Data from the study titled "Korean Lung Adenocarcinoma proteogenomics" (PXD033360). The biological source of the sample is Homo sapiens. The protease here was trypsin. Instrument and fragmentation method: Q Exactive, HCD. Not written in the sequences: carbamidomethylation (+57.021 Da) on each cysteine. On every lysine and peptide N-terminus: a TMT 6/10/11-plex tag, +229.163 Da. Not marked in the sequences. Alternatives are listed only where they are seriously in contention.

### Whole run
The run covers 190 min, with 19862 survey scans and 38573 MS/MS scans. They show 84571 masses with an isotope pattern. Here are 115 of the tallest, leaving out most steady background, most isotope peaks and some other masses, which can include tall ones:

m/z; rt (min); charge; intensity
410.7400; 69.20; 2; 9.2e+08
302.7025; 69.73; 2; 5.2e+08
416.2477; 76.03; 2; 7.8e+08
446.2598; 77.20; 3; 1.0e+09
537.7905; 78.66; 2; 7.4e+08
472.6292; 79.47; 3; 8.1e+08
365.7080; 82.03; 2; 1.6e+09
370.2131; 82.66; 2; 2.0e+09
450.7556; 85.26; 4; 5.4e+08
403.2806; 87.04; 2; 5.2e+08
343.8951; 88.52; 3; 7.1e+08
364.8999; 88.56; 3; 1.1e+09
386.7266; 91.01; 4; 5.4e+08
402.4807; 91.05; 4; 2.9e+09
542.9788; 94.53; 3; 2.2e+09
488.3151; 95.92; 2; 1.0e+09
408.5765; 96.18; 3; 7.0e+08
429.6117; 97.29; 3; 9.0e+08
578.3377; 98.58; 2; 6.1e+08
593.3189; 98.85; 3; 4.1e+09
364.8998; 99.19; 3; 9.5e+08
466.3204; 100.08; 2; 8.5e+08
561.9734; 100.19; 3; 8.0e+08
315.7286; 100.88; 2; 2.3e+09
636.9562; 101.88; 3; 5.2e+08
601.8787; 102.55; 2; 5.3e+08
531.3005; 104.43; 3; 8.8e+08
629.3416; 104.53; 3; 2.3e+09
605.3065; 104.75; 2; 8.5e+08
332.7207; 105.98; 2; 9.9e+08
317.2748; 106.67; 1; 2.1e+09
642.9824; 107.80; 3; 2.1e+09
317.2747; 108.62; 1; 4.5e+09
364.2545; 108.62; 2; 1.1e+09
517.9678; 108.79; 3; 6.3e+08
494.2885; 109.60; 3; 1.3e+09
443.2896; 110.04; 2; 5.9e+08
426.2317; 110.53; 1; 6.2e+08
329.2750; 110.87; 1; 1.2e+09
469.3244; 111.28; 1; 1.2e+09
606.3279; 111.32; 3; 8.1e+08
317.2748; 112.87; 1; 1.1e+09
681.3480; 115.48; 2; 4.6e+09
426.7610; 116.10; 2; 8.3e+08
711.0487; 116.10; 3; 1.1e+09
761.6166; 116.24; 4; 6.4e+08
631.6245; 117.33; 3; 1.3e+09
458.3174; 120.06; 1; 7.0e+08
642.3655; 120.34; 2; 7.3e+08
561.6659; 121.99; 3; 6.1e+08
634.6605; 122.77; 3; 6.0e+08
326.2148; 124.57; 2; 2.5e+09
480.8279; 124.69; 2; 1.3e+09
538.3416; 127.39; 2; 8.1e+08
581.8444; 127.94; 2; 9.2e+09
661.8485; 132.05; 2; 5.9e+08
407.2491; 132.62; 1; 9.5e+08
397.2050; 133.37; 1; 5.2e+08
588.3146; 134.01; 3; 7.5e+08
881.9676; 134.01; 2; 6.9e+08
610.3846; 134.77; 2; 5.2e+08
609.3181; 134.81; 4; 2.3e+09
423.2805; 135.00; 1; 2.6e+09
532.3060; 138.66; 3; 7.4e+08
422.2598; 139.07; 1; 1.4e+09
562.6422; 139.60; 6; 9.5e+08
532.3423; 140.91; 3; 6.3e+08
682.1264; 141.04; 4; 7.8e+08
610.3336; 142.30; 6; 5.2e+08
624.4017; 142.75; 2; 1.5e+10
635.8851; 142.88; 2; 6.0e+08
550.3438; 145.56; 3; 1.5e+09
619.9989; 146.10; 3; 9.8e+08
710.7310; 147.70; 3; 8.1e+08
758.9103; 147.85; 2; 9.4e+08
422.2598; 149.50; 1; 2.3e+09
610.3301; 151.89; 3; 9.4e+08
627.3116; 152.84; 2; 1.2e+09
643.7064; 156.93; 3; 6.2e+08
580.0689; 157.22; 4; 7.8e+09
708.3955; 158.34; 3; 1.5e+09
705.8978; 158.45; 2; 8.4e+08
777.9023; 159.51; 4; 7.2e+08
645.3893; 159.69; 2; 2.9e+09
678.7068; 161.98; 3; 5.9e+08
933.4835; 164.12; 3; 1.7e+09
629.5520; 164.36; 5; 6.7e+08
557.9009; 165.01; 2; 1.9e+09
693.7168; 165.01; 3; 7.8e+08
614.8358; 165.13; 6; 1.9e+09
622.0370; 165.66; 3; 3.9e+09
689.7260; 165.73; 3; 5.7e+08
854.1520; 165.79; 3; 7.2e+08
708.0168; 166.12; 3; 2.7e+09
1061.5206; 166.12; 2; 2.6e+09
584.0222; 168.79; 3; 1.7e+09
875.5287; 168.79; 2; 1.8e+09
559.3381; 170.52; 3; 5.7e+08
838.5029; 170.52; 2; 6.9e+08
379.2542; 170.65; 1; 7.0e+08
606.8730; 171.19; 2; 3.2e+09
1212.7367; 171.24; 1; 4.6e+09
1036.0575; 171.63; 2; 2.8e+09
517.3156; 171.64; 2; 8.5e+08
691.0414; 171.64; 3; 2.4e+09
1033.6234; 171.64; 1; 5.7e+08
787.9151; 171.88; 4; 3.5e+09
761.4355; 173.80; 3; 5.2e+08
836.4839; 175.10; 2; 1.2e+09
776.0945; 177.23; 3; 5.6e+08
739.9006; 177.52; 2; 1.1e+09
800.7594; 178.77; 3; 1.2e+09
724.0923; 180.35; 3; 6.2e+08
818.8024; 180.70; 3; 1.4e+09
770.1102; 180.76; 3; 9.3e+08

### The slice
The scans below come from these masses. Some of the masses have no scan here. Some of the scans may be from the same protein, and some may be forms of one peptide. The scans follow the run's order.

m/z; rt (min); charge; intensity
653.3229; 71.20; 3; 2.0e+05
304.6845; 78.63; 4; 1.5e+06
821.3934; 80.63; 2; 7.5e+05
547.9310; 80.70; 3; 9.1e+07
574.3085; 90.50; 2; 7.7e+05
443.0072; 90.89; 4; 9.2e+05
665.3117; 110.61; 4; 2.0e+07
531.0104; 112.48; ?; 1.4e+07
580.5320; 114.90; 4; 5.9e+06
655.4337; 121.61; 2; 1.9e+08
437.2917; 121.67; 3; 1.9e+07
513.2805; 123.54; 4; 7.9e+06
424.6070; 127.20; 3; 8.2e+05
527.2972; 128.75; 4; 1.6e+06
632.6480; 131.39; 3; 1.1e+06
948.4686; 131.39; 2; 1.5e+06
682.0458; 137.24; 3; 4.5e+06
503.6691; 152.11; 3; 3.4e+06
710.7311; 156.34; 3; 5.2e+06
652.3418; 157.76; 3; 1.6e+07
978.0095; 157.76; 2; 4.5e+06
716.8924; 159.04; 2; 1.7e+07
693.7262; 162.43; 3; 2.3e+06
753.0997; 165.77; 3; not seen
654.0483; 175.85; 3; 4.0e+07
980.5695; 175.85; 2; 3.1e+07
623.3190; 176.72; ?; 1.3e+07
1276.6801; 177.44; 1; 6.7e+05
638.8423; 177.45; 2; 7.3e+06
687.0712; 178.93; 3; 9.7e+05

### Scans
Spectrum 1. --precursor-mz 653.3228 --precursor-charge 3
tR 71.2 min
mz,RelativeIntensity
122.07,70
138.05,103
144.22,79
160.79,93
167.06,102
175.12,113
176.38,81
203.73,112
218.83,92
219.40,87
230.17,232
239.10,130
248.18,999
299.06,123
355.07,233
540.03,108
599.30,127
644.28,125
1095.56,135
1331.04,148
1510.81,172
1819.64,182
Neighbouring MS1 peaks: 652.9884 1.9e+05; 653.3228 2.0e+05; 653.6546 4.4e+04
Ranking: unknown

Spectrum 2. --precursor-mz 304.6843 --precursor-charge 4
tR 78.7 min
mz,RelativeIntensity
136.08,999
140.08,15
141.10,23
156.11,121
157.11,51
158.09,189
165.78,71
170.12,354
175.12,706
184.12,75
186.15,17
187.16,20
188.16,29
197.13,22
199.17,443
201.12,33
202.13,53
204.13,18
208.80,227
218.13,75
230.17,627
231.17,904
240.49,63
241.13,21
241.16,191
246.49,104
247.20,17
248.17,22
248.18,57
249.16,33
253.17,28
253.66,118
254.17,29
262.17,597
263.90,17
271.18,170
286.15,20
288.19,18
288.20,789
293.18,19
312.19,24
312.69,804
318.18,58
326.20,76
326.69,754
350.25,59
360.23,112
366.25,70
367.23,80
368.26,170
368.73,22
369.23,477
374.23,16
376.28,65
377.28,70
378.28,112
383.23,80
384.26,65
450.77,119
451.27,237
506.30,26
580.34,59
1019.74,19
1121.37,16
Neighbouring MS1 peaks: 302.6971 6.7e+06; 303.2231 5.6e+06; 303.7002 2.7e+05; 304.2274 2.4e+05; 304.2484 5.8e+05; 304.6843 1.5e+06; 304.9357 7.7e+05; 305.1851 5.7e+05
Ranking: {"HRELYLR": "high, 99%"}
From: Very-long-chain (3R)-3-hydroxyacyl-CoA dehydratase 3 (HACD3, Q9P035)
Fragment assignments:
mz,ion
136.08,Y immonium
288.20,y(2)
326.69,b(3)²⁺
175.12,y(1)
230.17,whole tag
262.17,b(2)²⁺
451.27,y(3)
158.09,y(1)-NH3
271.18,y(2)-NH3
253.66,b(2)-NH3²⁺
383.23,b(4)²⁺
367.23,b(1)
218.13,b(3)³⁺
184.12,b(1)²⁺
318.18,b(3)-NH3²⁺
157.11,y(1)-H2O
253.17,b(2)-H2O²⁺
506.30,b(2)-NH3
286.15,int(RE)
374.23,b(4)-H2O²⁺

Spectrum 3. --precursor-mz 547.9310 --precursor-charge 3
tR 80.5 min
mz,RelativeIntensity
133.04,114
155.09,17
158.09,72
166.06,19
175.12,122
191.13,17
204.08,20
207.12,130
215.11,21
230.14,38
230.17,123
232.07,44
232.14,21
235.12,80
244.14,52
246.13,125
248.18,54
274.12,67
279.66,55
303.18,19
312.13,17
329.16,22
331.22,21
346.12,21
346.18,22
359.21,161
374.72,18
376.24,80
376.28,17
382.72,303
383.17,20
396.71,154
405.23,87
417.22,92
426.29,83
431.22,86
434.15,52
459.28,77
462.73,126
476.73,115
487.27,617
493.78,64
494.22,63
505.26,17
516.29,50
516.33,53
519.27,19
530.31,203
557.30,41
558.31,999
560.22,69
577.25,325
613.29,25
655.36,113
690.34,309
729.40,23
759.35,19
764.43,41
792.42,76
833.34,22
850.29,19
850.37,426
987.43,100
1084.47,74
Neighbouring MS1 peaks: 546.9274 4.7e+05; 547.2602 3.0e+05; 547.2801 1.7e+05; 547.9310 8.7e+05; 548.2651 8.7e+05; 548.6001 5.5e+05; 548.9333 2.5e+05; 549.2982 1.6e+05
Ranking: {"EQAPHCICANGR": "high, 99%"}
From: Alpha-2-macroglobulin (A2M, P01023)
Fragment assignments:
mz,ion
558.31,b(3)
487.27,b(2)
850.37,y(7)
577.25,y(5)
690.34,y(6)
530.31,a(3)
359.21,b(1)
396.71,b(5)²⁺
207.12,int(PH-CO)
246.13,int(CI-CO)
230.17,whole tag
175.12,y(1)
476.73,b(6)²⁺
133.04,C(cam) immonium
655.36,b(4)
987.43,y(8)
417.22,y(4)
235.12,int(PH)
459.28,a(2)
792.42,b(5)
1084.47,y(9)
158.09,y(1)-NH3
560.22,y(5)-NH3
274.12,int(CI)
494.22,y(8)²⁺
434.15,int(CIC)
232.07,int(CA)
764.43,a(5)
613.29,b(8)²⁺
833.34,y(7)-NH3
346.18,y(3)
329.16,y(3)-NH3
331.22,a(1)
346.12,int(CAN)
215.11,y(2)-NH3
232.14,y(2)
204.08,int(CA-CO)

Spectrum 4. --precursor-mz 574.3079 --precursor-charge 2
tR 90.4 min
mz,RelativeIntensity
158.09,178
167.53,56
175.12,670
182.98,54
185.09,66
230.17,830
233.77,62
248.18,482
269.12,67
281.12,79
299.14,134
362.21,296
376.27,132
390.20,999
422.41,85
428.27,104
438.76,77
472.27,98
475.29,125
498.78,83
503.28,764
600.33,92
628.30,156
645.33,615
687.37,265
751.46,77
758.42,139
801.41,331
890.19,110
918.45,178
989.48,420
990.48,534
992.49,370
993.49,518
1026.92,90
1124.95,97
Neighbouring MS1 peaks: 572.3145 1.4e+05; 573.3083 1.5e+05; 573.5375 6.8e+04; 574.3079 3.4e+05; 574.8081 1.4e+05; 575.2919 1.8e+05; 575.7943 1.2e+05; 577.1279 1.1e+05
Ranking: {"CLPSNATR": "high, 98%"}
From: Phospholipase D2 (PLD2, O14939)
Fragment assignments:
mz,ion
390.20,b(1)
230.17,whole tag
503.28,b(2)
175.12,y(1)
645.33,y(6)
801.41,b(5)
362.21,a(1)
687.37,b(4)
158.09,y(1)-NH3
628.30,y(6)-NH3
758.42,y(7)
299.14,int(PSN)
475.29,a(2)
600.33,b(3)
281.12,int(PSN-H2O)
185.09,int(PS)

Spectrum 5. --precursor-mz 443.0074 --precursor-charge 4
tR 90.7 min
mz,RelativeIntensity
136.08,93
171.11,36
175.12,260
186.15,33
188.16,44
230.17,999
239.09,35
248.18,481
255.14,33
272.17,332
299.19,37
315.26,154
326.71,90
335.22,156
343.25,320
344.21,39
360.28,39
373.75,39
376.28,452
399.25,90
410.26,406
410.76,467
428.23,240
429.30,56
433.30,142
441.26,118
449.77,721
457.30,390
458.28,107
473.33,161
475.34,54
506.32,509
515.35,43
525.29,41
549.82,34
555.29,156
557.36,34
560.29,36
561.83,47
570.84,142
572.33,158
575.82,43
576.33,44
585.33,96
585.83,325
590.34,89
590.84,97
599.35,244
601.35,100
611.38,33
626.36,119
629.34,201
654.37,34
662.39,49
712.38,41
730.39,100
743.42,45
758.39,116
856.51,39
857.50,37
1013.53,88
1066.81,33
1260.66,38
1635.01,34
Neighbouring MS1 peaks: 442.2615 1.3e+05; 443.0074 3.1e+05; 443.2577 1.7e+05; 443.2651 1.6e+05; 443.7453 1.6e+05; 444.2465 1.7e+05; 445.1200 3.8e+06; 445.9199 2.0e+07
Ranking: {"LNN(deam)GEITQHRK": "fairly high, 95%", "LN(deam)NGEITQHRK": "very low, 5%"}
Same sequence; the site is what is uncertain.
From: C4b-binding protein alpha chain (C4BPA, P04003)
Fragment assignments (first sequence):
mz,ion
230.17,whole tag
449.77,y(5)²⁺
506.32,y(6)²⁺
376.28,y(1)
457.30,b(2)
343.25,b(1)
599.35,y(8)²⁺
629.34,b(4)
572.33,b(3)
335.22,y(3)²⁺
555.29,b(3)-NH3
315.26,a(1)
570.84,y(7)²⁺
441.26,y(5)-NH3²⁺
758.39,b(5)
730.39,a(5)
601.35,a(4)
590.84,y(8)-NH3²⁺
399.25,y(4)²⁺
326.71,y(3)-NH3²⁺
590.34,y(8)-H2O²⁺
429.30,a(2)
561.83,y(7)-H2O²⁺
515.35,y(2)-NH3

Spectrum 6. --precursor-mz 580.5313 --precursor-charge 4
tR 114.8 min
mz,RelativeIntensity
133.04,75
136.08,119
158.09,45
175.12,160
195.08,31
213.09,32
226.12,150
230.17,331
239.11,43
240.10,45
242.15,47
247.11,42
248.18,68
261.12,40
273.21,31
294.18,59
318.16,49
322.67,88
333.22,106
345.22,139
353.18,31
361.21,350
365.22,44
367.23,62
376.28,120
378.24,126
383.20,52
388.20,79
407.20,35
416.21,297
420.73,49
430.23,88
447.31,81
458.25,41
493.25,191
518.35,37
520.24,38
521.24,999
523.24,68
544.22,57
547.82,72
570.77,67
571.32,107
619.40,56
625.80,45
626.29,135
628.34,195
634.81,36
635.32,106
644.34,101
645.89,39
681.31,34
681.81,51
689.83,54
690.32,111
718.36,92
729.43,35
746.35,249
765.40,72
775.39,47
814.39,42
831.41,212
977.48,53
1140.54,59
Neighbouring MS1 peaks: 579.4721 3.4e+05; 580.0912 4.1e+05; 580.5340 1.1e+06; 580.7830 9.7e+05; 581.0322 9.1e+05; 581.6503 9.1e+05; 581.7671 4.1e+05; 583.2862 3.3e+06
Ranking: {"MCPQLQQYEM(ox)HGPEGLR": "fairly high, 90%"}
From: Alpha-2-macroglobulin (A2M, P01023)
Fragment assignments:
mz,ion
521.24,b(2)
361.21,b(1)
230.17,whole tag
746.35,b(4)
628.34,y(6)
493.25,a(2)
175.12,y(1)
226.12,int(PQ)
345.22,y(3)
136.08,Y immonium
571.32,y(5)
333.22,a(1)
718.36,a(4)
133.04,C(cam) immonium
765.40,y(7)
1140.54,y(10)-CH4SO
977.48,y(9)-CH4SO
383.20,y(7)²⁺
242.15,int(QL)
158.09,y(1)-NH3

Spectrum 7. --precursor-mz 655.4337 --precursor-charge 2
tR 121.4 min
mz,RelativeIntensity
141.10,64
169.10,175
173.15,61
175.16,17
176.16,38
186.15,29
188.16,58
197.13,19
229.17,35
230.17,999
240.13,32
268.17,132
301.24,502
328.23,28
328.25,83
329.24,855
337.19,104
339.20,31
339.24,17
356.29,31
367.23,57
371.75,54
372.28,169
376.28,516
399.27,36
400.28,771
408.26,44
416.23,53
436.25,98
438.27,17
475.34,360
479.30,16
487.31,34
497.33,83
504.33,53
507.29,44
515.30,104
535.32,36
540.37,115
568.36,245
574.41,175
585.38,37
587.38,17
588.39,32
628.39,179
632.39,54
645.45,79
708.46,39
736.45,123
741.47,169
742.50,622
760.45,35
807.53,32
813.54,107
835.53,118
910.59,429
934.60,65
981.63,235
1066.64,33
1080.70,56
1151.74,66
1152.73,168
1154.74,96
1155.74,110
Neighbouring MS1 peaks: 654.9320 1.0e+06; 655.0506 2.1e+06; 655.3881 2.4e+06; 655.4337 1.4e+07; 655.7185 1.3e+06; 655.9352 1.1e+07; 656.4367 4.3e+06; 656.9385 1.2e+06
Ranking: {"VAPAPAVVK": "high, 99%"}
From: Large ribosomal subunit protein eL8 (RPL7A, P62424)
Fragment assignments:
mz,ion
230.17,whole tag
329.24,b(1)
400.28,b(2)
742.50,y(5)
376.28,y(1)
301.24,a(1)
910.59,y(7)
475.34,y(2)
568.36,b(4)
981.63,y(8)
574.41,y(3)
169.10,int(AP)
372.28,a(2)
268.17,int(PAV)
736.45,b(6)
835.53,b(7)
540.37,a(4)
813.54,y(6)
337.19,int(APAP)
436.25,int(PAPAV)
497.33,b(3)
645.45,y(4)
934.60,b(8)
141.10,int(AP-CO)
367.23,int(PAVV)
371.75,y(5)²⁺
708.46,a(6)
535.32,int(PAPAVV)
240.13,int(APA)
807.53,a(7)
339.20,int(APAV)

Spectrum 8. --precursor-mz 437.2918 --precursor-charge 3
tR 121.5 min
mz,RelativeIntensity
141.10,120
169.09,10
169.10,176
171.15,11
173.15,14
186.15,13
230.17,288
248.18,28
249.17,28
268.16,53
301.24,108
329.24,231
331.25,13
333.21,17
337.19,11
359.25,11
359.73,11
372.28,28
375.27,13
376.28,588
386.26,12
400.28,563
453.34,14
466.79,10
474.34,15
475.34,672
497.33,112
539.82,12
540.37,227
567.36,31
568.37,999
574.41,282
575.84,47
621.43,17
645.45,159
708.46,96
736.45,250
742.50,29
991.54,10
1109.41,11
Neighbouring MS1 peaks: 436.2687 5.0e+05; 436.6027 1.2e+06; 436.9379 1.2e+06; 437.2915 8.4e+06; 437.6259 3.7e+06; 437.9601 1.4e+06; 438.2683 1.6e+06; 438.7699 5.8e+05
The same neutral mass as scan 7, in a different charge state and at about the same time. The peaks in common include that scan's b(3), b(4), b(6), y(1), y(2), y(3), y(4) and y(5).
Ranking: {"VAPAPAVVK": "high, 99%"}
From: Large ribosomal subunit protein eL8 (RPL7A, P62424)
Fragment assignments:
mz,ion
568.37,b(4)
475.34,y(2)
376.28,y(1)
400.28,b(2)
230.17,whole tag
574.41,y(3)
736.45,b(6)
329.24,b(1)
540.37,a(4)
169.10,int(AP)
645.45,y(4)
141.10,int(AP-CO)
497.33,b(3)
301.24,a(1)
708.46,a(6)
268.16,int(PAV)
742.50,y(5)
372.28,a(2)
337.19,int(APAP)
359.25,y(1)-NH3

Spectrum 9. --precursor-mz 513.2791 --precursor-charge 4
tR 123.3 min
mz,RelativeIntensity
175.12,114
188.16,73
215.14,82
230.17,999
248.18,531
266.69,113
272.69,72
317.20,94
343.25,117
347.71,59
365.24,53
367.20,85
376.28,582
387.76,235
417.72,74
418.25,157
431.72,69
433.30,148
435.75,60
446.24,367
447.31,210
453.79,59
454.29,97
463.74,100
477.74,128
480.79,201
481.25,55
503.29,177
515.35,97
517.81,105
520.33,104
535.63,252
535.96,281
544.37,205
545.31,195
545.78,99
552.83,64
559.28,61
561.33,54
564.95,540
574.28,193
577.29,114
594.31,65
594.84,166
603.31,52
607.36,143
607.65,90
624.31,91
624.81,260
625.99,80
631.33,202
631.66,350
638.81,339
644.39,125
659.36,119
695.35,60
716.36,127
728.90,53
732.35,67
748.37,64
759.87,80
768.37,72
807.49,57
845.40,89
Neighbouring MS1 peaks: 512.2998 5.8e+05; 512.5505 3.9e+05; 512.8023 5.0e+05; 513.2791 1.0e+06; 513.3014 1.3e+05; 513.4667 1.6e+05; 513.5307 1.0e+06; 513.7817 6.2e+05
Ranking: {"SEMREVEGELERK": "high, 99%"}
From: Laminin subunit gamma-2 (LAMC2, Q13753)
Fragment assignments:
mz,ion
230.17,whole tag
376.28,y(1)
446.24,b(2)
638.81,b(9)²⁺
535.96,y(11)³⁺ M+1
535.63,y(11)³⁺
387.76,y(4)²⁺
480.79,y(6)²⁺
545.31,y(7)²⁺
574.28,b(8)²⁺
594.84,y(8)²⁺
418.25,a(2)
716.36,b(4)-NH3
644.39,y(3)-NH3
659.36,y(9)²⁺
577.29,b(3)
266.69,y(2)²⁺
545.78,b(7)²⁺
515.35,y(2)-NH3
317.20,b(1)
845.40,b(5)-NH3
367.20,b(4)²⁺
759.87,b(11)²⁺
431.72,b(5)²⁺
695.35,b(10)²⁺
481.25,b(6)²⁺
728.90,y(10)-NH3²⁺

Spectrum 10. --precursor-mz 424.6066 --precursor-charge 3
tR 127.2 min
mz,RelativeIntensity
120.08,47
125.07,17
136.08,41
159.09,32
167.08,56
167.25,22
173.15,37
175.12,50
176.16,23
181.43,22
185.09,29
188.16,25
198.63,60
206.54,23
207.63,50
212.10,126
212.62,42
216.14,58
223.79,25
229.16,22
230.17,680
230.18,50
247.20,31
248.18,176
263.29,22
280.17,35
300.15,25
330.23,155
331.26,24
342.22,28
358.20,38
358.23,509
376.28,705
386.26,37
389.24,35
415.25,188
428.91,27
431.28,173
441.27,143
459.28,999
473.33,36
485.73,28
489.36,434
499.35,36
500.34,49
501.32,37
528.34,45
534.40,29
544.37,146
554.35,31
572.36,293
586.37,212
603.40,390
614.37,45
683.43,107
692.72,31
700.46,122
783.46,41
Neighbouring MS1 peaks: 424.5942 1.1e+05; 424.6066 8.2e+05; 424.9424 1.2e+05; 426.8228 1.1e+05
Ranking: {"QTLPNLK": "high, 99%"}
From: UV radiation resistance-associated gene protein (UVRAG, Q9P2Y5)
Fragment assignments:
mz,ion
459.28,b(2)
376.28,y(1)
230.17,whole tag
358.23,b(1)
489.36,y(2)
603.40,y(3)
572.36,b(3)
586.37,y(3)-NH3
431.28,a(2)
330.23,a(1)
544.37,a(3)
441.27,b(2)-H2O
212.10,int(PN)
700.46,y(4)
683.43,y(4)-NH3
783.46,b(5)
554.35,b(3)-H2O
342.22,y(4)-NH3²⁺

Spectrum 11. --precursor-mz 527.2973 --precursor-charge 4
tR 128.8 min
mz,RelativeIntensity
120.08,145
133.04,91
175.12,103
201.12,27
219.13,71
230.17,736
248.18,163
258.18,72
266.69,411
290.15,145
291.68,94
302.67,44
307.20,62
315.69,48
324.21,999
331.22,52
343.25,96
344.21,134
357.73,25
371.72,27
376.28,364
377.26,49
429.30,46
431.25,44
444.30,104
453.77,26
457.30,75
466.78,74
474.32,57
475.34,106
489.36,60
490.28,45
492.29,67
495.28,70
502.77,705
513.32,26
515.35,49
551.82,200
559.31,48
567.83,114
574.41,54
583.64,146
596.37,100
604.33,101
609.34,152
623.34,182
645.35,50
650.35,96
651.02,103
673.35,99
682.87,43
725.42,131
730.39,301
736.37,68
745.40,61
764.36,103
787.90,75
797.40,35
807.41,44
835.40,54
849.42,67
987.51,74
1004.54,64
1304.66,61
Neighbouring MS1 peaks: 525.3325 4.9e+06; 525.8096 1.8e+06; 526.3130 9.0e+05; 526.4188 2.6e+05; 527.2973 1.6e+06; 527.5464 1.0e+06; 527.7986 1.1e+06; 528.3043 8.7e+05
Ranking: {"NLREFDLQVDN(deam)RK": "high, 99%"}
From: Laminin subunit gamma-2 (LAMC2, Q13753)
Fragment assignments:
mz,ion
324.21,y(3)²⁺
230.17,whole tag
502.77,b(6)²⁺
266.69,y(2)²⁺
376.28,y(1)
730.39,b(10)²⁺
551.82,y(7)²⁺
623.34,b(8)²⁺
609.34,y(8)²⁺
120.08,F immonium
344.21,b(1)
725.42,b(4)-NH3
596.37,b(3)-NH3
787.90,b(11)²⁺
457.30,b(2)
987.51,b(6)-NH3
258.18,y(2)-NH3²⁺
495.28,y(6)²⁺
1004.54,b(6)
307.20,b(3)²⁺
745.40,y(4)-NH3
515.35,y(2)-NH3
559.31,b(7)²⁺
315.69,y(3)-NH3²⁺
429.30,a(2)
431.25,y(5)²⁺
682.87,y(9)²⁺
371.72,b(4)²⁺

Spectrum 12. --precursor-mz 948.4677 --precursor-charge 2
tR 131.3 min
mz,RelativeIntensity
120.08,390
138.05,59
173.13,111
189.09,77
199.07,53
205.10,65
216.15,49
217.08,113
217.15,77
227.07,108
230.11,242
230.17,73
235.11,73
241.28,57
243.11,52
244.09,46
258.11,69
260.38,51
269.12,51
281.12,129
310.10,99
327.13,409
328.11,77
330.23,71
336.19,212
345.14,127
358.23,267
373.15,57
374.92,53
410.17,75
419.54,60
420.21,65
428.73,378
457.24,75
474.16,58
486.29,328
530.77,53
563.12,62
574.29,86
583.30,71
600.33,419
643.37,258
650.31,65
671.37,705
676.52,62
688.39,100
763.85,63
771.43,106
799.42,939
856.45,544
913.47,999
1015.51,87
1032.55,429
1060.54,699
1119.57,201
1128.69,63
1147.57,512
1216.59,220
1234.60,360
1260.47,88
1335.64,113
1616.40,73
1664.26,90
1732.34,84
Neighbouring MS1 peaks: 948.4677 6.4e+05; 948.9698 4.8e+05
Ranking: {"QQNAQGGFSSTQDTVV": "high, 99%"}
From: Alpha-2-macroglobulin (A2M, P01023) (or a close relative)
Fragment assignments:
mz,ion
913.47,b(7)
799.42,b(5)
671.37,b(4)
1060.54,b(8)
856.45,b(6)
1147.57,b(9)
1032.55,a(8)
600.33,b(3)
327.13,int(TQD-H2O)
120.08,F immonium
1234.60,b(10)
486.29,b(2)
358.23,b(1)
643.37,a(4)
230.11,int(TQ)
1216.59,b(10)-H2O
1119.57,a(9)
345.14,int(TQD)
217.08,int(DT)
1335.64,b(11)
771.43,a(5)
217.15,y(2)
189.09,int(ST)
235.11,int(FS)
230.17,whole tag
330.23,a(1)
583.30,b(3)-NH3
205.10,int(GF)
199.07,int(DT-H2O)
243.11,int(QN)
244.09,int(QD)

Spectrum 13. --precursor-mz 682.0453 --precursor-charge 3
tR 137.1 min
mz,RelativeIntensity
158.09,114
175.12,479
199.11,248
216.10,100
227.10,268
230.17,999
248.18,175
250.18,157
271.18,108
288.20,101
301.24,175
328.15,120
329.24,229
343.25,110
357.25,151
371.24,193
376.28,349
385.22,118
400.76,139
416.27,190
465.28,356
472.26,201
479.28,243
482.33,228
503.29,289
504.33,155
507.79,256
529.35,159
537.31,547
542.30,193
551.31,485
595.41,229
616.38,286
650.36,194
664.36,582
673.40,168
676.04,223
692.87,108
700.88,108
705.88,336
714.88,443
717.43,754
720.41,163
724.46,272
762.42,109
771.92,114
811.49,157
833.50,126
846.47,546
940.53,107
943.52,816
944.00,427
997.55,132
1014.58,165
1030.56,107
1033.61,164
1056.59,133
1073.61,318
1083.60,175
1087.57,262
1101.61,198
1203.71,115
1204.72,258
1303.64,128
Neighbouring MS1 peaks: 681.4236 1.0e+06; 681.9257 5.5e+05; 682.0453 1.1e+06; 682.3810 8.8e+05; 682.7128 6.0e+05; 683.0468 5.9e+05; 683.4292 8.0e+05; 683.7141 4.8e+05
Ranking: {"LRLESEGSPETLTNLR": "high, 99%"}
From: Very-long-chain (3R)-3-hydroxyacyl-CoA dehydratase 3 (HACD3, Q9P035)
Fragment assignments:
mz,ion
230.17,whole tag
943.52,y(8)
717.43,y(6)
664.36,b(10)²⁺
846.47,y(7)
551.31,b(8)²⁺
175.12,y(1)
714.88,b(11)²⁺
705.88,b(11)-H2O²⁺
1073.61,a(8)
503.29,y(4)
616.38,y(5)
724.46,b(4)-NH3
227.10,int(PE)
1087.57,y(10)
507.79,b(7)²⁺
199.11,int(PE-CO)
479.28,b(6)²⁺
595.41,b(3)-NH3
482.33,b(2)-NH3
676.04,parent-H2O³⁺
472.26,y(8)²⁺
1101.61,b(8)
542.30,b(8)-H2O²⁺
371.24,b(4)²⁺
1083.60,b(8)-H2O
1014.58,b(7)
811.49,b(5)-NH3
250.18,b(2)²⁺
997.55,b(7)-NH3
1303.64,y(12)
328.15,int(PET)
385.22,y(3)-NH3
158.09,y(1)-NH3
343.25,b(1)
762.42,b(12)-H2O²⁺
271.18,y(2)-NH3
940.53,b(6)-NH3
1030.56,y(9)
288.20,y(2)
216.10,int(TN)

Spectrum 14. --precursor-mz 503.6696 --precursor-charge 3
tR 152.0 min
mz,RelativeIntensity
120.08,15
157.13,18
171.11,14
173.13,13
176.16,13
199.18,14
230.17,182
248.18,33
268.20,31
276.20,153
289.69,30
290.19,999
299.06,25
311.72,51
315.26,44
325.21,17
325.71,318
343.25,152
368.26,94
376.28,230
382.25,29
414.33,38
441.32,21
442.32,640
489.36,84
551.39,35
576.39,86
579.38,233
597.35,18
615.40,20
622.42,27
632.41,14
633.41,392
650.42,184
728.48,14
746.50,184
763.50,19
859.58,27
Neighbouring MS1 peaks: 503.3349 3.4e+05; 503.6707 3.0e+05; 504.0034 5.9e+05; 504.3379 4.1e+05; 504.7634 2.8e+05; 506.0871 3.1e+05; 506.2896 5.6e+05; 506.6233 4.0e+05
Ranking: {"LVHAIIGSLK": "high, 99%"}
From: Mediator of RNA polymerase II transcription subunit 23 (MED23, Q9ULK4)
Fragment assignments:
mz,ion
290.19,b(3)²⁺
442.32,b(2)
633.41,y(4)
325.71,b(4)²⁺
579.38,b(3)
376.28,y(1)
746.50,y(5)
650.42,b(4)
230.17,whole tag
343.25,b(1)
576.39,y(3)
489.36,y(2)
315.26,a(1)
414.33,a(2)
551.39,a(3)
382.25,b(5)²⁺
859.58,y(6)
622.42,a(4)
615.40,y(4)-H2O
763.50,b(5)
632.41,b(4)-H2O
171.11,int(IG)
728.48,y(5)-H2O

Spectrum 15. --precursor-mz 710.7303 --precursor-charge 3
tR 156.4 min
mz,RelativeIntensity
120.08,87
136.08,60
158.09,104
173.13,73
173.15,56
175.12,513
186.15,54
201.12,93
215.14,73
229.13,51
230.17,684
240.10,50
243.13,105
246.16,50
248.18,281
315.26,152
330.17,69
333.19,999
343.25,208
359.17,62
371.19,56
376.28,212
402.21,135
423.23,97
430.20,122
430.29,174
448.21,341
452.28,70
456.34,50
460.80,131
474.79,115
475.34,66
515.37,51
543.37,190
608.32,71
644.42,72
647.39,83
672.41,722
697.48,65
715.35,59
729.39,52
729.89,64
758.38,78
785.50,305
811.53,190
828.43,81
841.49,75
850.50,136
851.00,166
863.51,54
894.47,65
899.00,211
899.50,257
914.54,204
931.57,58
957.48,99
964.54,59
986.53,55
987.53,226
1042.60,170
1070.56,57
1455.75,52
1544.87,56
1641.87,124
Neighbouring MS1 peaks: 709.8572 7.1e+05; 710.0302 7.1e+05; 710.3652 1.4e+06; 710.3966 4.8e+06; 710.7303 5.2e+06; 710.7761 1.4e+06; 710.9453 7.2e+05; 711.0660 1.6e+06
Ranking: {"LSLEIEQLELQRDSAR selected as M+1": "high, 99%"}
From: C4b-binding protein alpha chain (C4BPA, P04003)
Fragment assignments:
mz,ion
333.19,y(3)
672.41,b(4)
230.17,whole tag
175.12,y(1)
448.21,y(4)
785.50,b(5)
899.50,b(13)²⁺ M+1
899.00,b(13)²⁺
343.25,b(1)
914.54,b(6)
543.37,b(3)
430.29,b(2)
1042.60,b(7)
315.26,a(1)
430.20,y(4)-H2O
243.13,int(LE)
158.09,y(1)-NH3
957.48,y(8)-NH3
423.23,y(7)²⁺
201.12,int(SL)
828.43,y(7)-NH3
841.49,b(12)²⁺
215.14,int(LE-CO)
173.13,int(SL-CO)
644.42,a(4)
608.32,y(10)²⁺
330.17,int(SLE)
729.89,y(12)²⁺ M+1
359.17,int(RDS)
715.35,y(6)-NH3
1070.56,y(9)-NH3
371.19,int(IEQ)
729.39,y(12)²⁺
515.37,a(3)
229.13,y(2)-NH3
246.16,y(2)

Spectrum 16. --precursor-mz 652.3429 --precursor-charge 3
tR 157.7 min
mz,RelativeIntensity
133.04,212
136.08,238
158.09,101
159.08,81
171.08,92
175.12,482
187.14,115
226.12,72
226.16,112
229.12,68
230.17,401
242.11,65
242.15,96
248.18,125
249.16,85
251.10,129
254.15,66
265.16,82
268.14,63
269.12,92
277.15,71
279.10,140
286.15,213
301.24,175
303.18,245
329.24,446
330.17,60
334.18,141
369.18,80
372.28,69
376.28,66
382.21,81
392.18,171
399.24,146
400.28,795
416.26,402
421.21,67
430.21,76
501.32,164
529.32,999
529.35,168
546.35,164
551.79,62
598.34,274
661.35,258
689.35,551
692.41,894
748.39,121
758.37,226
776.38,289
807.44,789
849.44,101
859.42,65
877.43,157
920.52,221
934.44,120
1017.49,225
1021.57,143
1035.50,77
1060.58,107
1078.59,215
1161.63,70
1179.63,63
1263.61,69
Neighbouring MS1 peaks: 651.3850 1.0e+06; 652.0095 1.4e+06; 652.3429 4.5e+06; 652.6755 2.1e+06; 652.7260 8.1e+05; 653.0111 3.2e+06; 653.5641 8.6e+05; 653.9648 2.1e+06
Ranking: {"VAECSTGTLDYILQR": "high, 99%"}
From: Alpha-ketoglutarate-dependent dioxygenase FTO (FTO, Q9C0B1)
Fragment assignments:
mz,ion
529.32,b(3)
692.41,y(5)
400.28,b(2)
807.44,y(6)
689.35,b(4)
175.12,y(1)
329.24,b(1)
416.26,y(3)
230.17,whole tag
776.38,b(5)
661.35,a(4)
303.18,y(2)
136.08,Y immonium
758.37,b(5)-H2O
1017.49,b(8)-H2O
920.52,y(7)
1078.59,y(9)
286.15,y(2)-NH3
133.04,C(cam) immonium
301.24,a(1)
392.18,int(LDY)
529.35,y(4)
501.32,a(3)
877.43,b(6)
399.24,y(3)-NH3
1021.57,y(8)
279.10,int(DY)
251.10,int(DY-CO)
748.39,a(5)
1060.58,y(9)-H2O
849.44,a(6)
158.09,y(1)-NH3
242.15,int(LQ)
249.16,int(YI-CO)
159.08,int(TG)
1035.50,b(8)
277.15,int(YI)
1161.63,y(10)-H2O
1263.61,b(10)
372.28,a(2)
229.12,int(LD)
859.42,b(6)-H2O
1179.63,y(10)
330.17,int(TLD)

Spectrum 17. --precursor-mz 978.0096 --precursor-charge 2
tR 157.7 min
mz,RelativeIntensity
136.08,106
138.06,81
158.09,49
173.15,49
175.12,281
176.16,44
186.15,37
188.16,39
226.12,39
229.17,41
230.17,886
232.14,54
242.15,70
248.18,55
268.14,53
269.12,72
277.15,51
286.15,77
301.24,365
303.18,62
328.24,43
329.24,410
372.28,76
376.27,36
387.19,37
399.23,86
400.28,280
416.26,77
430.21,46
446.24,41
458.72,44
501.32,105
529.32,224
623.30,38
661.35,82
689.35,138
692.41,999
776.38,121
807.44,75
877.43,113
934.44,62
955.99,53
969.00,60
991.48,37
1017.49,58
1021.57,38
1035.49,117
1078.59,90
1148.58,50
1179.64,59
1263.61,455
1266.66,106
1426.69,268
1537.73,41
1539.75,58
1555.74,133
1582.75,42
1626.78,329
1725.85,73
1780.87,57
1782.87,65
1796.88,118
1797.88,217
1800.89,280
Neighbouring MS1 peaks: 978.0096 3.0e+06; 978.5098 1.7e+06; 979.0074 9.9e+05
Same neutral mass as scan 16, in a different charge state and at about the same time. Recurring here: scan 16's y(1), y(2), y(3), y(5), y(6), y(8), y(9) and y(10).
Ranking: {"VAECSTGTLDYILQR": "high, 99%"}
From: Alpha-ketoglutarate-dependent dioxygenase FTO (FTO, Q9C0B1)
Fragment assignments:
mz,ion
692.41,y(5)
230.17,whole tag
1263.61,b(10)
329.24,b(1)
301.24,a(1)
1626.78,y(14)
175.12,y(1)
400.28,b(2)
529.32,b(3)
689.35,b(4)
1555.74,y(13)
776.38,b(5)
1035.49,b(8)
877.43,b(6)
1266.66,y(11)
136.08,Y immonium
501.32,a(3)
1078.59,y(9)
399.23,y(3)-NH3
661.35,a(4)
286.15,y(2)-NH3
416.26,y(3)
372.28,a(2)
807.44,y(6)
242.15,int(LQ)
303.18,y(2)
969.00,parent-H2O²⁺
1179.64,y(10)
1017.49,b(8)-H2O
1539.75,b(12)
277.15,int(YI)
1148.58,b(9)
158.09,y(1)-NH3
1537.73,y(13)-H2O
1021.57,y(8)
387.19,int(GTLD)

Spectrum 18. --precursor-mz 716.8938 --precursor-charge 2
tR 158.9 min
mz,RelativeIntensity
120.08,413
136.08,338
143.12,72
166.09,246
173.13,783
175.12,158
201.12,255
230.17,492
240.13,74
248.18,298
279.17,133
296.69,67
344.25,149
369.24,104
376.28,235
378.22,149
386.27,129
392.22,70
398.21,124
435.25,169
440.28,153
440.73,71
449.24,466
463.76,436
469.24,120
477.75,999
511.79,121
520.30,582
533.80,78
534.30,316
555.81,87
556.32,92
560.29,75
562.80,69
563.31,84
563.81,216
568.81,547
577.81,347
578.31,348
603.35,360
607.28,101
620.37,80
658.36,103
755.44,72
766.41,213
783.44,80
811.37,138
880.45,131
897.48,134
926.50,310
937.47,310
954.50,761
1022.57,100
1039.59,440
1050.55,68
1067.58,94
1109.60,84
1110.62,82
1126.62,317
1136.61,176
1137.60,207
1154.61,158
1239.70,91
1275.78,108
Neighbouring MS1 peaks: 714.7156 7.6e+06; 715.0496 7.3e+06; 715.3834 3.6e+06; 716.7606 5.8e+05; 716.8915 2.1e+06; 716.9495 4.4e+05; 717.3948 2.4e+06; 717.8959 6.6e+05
Ranking: {"RAYYNGISLF": "high, 99%"}
From: Biglycan (BGN, P21810)
Fragment assignments:
mz,ion
477.75,b(6)²⁺
173.13,int(IS-CO)
954.50,b(6)
568.81,b(8)-H2O²⁺
230.17,whole tag
449.24,b(5)²⁺
1039.59,a(7)
120.08,F immonium
603.35,b(3)-NH3
578.31,b(8)²⁺ M+1
577.81,b(8)²⁺
136.08,Y immonium
1126.62,a(8)
534.30,b(7)²⁺
926.50,a(6)
937.47,b(6)-NH3
201.12,int(IS)
166.09,y(1)
766.41,b(4)-NH3
1137.60,b(8)-H2O M+1
1136.61,b(8)-H2O
1154.61,b(8)
440.28,b(2)-NH3
897.48,b(5)
279.17,y(2)
880.45,b(5)-NH3
386.27,b(1)
469.24,b(6)-NH3²⁺
1067.58,b(7)
783.44,b(4)
620.37,b(3)
755.44,a(4)
440.73,b(5)-NH3²⁺
1050.55,b(7)-NH3

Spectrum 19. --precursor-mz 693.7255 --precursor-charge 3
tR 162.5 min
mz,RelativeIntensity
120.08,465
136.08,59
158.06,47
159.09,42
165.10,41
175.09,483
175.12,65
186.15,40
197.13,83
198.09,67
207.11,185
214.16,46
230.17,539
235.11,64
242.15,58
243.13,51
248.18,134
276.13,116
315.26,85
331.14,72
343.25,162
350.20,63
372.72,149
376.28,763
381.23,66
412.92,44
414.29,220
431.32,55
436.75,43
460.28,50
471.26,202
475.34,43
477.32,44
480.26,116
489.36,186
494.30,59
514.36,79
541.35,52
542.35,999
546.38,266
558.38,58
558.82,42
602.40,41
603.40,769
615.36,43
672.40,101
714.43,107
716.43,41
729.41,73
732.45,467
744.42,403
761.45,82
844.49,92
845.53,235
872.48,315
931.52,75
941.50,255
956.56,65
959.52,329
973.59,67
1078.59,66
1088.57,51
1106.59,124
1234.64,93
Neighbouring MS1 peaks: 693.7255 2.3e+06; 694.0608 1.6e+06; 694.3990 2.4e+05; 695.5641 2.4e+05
Ranking: {"IAQW(ox)QSFQLEGGLK": "fairly high, 90%"}
From: Alpha-2-macroglobulin (A2M, P01023)
Fragment assignments:
mz,ion
542.35,b(3)
603.40,y(4)
376.28,y(1)
230.17,whole tag
732.45,y(5)
120.08,F immonium
744.42,b(4)
959.52,b(6)
872.48,b(5)
546.38,y(3)
941.50,b(6)-H2O
845.53,y(6)
414.29,b(2)
489.36,y(2)
207.11,int(SF-CO)
343.25,b(1)
1106.59,b(7)
276.13,int(FQ)
714.43,y(5)-H2O
1234.64,b(8)
844.49,a(5)
315.26,a(1)
514.36,a(3)
931.52,a(6)
331.14,int(QW(ox))
973.59,y(7)
1078.59,a(7)
956.56,y(7)-NH3
235.11,int(SF)
242.15,int(QL)
243.13,int(LE)
1088.57,b(7)-H2O
214.16,int(QL-CO)
159.09,W immonium
716.43,a(4)

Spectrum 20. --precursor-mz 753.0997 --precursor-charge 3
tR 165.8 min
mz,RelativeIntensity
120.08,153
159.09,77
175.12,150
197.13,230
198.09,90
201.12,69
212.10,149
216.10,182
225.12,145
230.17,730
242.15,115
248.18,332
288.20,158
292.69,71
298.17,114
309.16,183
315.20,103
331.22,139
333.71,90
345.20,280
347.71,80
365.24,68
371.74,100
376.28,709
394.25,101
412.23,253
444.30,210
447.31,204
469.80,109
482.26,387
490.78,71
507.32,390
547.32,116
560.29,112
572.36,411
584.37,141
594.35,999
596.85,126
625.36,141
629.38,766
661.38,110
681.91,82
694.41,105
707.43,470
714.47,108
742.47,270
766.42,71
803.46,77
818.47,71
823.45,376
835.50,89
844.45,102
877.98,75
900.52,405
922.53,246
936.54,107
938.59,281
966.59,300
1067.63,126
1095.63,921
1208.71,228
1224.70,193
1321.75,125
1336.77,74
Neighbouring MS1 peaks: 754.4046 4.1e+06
Ranking: {"N(deam)HLVEIPPNLPSSLVELR": "high, 99%"}
From: Biglycan (BGN, P21810)
Fragment assignments:
mz,ion
230.17,whole tag
900.52,y(8)
482.26,b(2)
823.45,b(5)
345.20,b(1)
412.23,b(5)²⁺
1224.70,y(11)
309.16,int(PPN)
288.20,y(2)
175.12,y(1)
1321.75,y(12)
298.17,b(3)²⁺
661.38,y(12)²⁺
936.54,b(6)
694.41,b(4)
347.71,b(4)²⁺
803.46,y(7)

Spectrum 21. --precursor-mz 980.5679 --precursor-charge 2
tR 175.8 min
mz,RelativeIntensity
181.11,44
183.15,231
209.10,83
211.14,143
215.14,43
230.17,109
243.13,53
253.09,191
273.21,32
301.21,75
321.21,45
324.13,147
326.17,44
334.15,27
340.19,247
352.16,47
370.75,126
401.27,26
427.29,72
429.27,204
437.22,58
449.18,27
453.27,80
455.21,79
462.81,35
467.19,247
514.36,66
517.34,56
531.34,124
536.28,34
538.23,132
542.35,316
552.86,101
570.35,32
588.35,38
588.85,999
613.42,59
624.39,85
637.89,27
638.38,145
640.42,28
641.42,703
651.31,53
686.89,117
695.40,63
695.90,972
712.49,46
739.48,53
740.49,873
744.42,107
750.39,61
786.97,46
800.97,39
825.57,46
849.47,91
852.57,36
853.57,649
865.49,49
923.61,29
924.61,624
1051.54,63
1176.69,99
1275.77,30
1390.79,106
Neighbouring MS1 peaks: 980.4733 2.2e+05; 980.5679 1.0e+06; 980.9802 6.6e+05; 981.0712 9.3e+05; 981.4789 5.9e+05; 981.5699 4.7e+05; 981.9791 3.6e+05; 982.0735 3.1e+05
Ranking: {"AQLVVIAHDVDPIELV": "high, 99%"}
From: Large ribosomal subunit protein eL8 (RPL7A, P62424)
Fragment assignments:
mz,ion
588.85,b(9)²⁺
695.90,b(11)²⁺
740.49,b(5)
641.42,b(4)
853.57,b(6)
924.61,b(7)
542.35,b(3)
340.19,int(PIE)
467.19,int(HDVD)
183.15,int(PI-CO)
429.27,b(2)
253.09,int(HD)
324.13,int(AHD)
638.38,b(10)²⁺
211.14,int(PI)
531.34,b(8)²⁺
686.89,b(11)-H2O²⁺
230.17,whole tag
744.42,b(12)²⁺
1390.79,b(11)
1176.69,b(9)
624.39,b(4)-NH3
209.10,int(AH)
453.27,int(PIEL)
455.21,int(DPIE)
301.21,b(1)
514.36,a(3)
613.42,a(4)
437.22,int(IAHD)
243.13,int(IE)
865.49,b(14)²⁺
352.16,int(HDV)
712.49,a(5)
825.57,a(6)
326.17,int(DPI)
181.11,int(AH-CO)
215.14,int(IE-CO)
800.97,b(13)²⁺
570.35,y(5)
273.21,a(1)
1275.77,b(10)
401.27,a(2)

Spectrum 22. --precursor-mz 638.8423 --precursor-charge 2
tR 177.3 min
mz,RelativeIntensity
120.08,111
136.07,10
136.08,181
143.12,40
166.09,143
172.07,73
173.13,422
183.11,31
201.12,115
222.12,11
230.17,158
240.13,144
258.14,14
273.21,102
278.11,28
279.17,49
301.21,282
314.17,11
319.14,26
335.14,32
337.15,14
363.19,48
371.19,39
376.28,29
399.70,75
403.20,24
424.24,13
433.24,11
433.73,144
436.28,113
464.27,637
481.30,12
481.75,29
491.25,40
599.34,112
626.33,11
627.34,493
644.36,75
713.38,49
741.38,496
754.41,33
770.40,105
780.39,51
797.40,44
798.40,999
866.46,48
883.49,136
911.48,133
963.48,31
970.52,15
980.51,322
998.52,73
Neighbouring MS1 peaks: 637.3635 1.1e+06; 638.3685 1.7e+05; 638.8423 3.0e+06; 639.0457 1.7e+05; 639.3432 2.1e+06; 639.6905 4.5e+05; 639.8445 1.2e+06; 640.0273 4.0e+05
Relative to scan 18, the neutral mass is about 156.10 Da lighter. The peaks in common include that scan's y(1) and y(2). Moved by the same mass: scan 18's b(3) to 464.27 (b(2) here), b(4) to 627.34 (b(3) here), b(5) to 741.38 (b(4) here), b(6) to 798.40 (b(5) here), b(7) to 911.48 (b(6) here).
Ranking: {"AYYNGISLF": "high, 99%"}
From: Biglycan (BGN, P21810)
Fragment assignments:
mz,ion
798.40,b(5)
464.27,b(2)
741.38,b(4)
627.34,b(3)
173.13,int(IS-CO)
980.51,b(7)-H2O
301.21,b(1)
136.08,Y immonium
230.17,whole tag
240.13,int(GIS-H2O)
166.09,y(1)
883.49,a(6)
911.48,b(6)
201.12,int(IS)
436.28,a(2)
599.34,a(3)
120.08,F immonium
770.40,a(5)
273.21,a(1)
172.07,int(NG)
998.52,b(7)
780.39,b(5)-H2O
279.17,y(2)
713.38,a(4)
335.14,int(YNG)
183.11,int(IS-H2O)
278.11,int(YN)
970.52,a(7)
258.14,int(GIS)

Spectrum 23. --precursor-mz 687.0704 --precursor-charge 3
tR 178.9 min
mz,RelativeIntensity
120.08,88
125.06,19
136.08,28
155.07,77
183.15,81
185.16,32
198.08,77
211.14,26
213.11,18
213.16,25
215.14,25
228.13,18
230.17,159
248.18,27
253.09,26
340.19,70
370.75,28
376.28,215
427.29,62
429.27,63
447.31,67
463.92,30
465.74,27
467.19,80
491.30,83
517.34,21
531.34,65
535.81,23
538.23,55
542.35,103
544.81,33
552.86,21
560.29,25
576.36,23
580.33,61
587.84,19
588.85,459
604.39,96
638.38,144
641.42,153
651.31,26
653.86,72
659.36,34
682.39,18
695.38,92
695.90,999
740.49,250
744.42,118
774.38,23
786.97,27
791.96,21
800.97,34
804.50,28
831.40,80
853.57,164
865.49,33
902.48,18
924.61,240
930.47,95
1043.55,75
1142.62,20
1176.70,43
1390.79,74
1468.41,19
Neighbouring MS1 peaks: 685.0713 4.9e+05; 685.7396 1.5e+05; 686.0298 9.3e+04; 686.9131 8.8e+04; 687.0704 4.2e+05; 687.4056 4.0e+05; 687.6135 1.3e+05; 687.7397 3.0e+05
Against scan 21, the neutral mass is about 99.07 Da heavier. Shared peaks include that scan's b(9), b(9)²⁺, b(10)²⁺, b(11), b(11)²⁺, b(12)²⁺, b(13)²⁺ and b(14)²⁺.
Ranking: {"AQLVVIAHDVDPIELVV": "high, 99%"}
From: Large ribosomal subunit protein eL8 (RPL7A, P62424)
Fragment assignments:
mz,ion
695.90,b(11)²⁺
588.85,b(9)²⁺
740.49,b(5)
924.61,b(7)
853.57,b(6)
230.17,whole tag
641.42,b(4)
638.38,b(10)²⁺
744.42,b(12)²⁺
542.35,b(3)
183.15,int(PI-CO)
467.19,int(HDVD)
1390.79,b(11)
340.19,int(PIE)
531.34,b(8)²⁺
429.27,b(2)
1176.70,b(9)
800.97,b(13)²⁺
865.49,b(14)²⁺
185.16,int(LV-CO)
211.14,int(PI)
253.09,int(HD)
213.16,int(LV)
791.96,b(13)-H2O²⁺

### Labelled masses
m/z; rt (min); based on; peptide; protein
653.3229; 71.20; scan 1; no label; -
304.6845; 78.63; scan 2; HRELYLR; HACD3
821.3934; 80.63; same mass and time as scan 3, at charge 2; EQAPHCICANGR; A2M
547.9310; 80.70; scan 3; EQAPHCICANGR; A2M
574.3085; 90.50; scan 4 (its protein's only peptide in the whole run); CLPSNATR; PLD2 (rests on one peptide)
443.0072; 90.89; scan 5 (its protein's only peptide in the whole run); LNN(deam)GEITQHRK (site uncertain); C4BPA (rests on one peptide)
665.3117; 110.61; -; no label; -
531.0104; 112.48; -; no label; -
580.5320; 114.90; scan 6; MCPQLQQYEM(ox)HGPEGLR; A2M
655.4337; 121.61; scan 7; VAPAPAVVK; RPL7A
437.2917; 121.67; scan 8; VAPAPAVVK; RPL7A
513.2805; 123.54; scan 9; SEMREVEGELERK; LAMC2
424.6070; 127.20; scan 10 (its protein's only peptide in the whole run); QTLPNLK; UVRAG (rests on one peptide)
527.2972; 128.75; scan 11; NLREFDLQVDN(deam)RK; LAMC2
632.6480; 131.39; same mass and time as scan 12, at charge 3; QQNAQGGFSSTQDTVV; A2M (or a close relative)
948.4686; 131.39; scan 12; QQNAQGGFSSTQDTVV; A2M (or a close relative)
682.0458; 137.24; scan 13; LRLESEGSPETLTNLR; HACD3
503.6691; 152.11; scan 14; LVHAIIGSLK; MED23
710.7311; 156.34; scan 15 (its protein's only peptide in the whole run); LSLEIEQLELQRDSAR selected as M+1; C4BPA (rests on one peptide)
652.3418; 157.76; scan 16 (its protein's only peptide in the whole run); VAECSTGTLDYILQR; FTO (rests on one peptide)
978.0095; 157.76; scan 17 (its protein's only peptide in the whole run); VAECSTGTLDYILQR; FTO (rests on one peptide)
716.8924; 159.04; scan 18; RAYYNGISLF; BGN
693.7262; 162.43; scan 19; IAQW(ox)QSFQLEGGLK; A2M
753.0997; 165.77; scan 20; N(deam)HLVEIPPNLPSSLVELR; BGN
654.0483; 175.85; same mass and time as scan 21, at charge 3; AQLVVIAHDVDPIELV; RPL7A
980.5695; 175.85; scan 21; AQLVVIAHDVDPIELV; RPL7A
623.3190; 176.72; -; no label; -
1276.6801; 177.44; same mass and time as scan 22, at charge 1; AYYNGISLF; BGN
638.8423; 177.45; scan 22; AYYNGISLF; BGN
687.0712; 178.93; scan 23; AQLVVIAHDVDPIELVV; RPL7A

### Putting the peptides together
- Scans 2 and 13: 2 peptides of Very-long-chain (3R)-3-hydroxyacyl-CoA dehydratase 3 (HACD3, Q9P035). These scans cover residues 16-22 and 131-146 of its 362 residues.
- Scans 3, 6, 12 and 19: 4 peptides of Alpha-2-macroglobulin (A2M, P01023). These scans cover residues 175-188, 688-704, 842-853 and 1241-1256 of its 1474 residues. 1 of the peptides could also come from a close relative.
- Scans 5 and 15: 2 peptides of C4b-binding protein alpha chain (C4BPA, P04003). These scans cover residues 370-380 and 574-589 of its 597 residues.
- Scans 7, 8, 21 and 23: 3 peptides of Large ribosomal subunit protein eL8 (RPL7A, P62424). These scans cover residues 12-20 and 152-168 of its 266 residues.
- Scans 9 and 11: 2 peptides of Laminin subunit gamma-2 (LAMC2, Q13753). These scans cover residues 954-966 and 1051-1063 of its 1193 residues.
- Scans 18, 20 and 22: 3 peptides of Biglycan (BGN, P21810). These scans cover residues 148-165 and 329-338 of its 368 residues.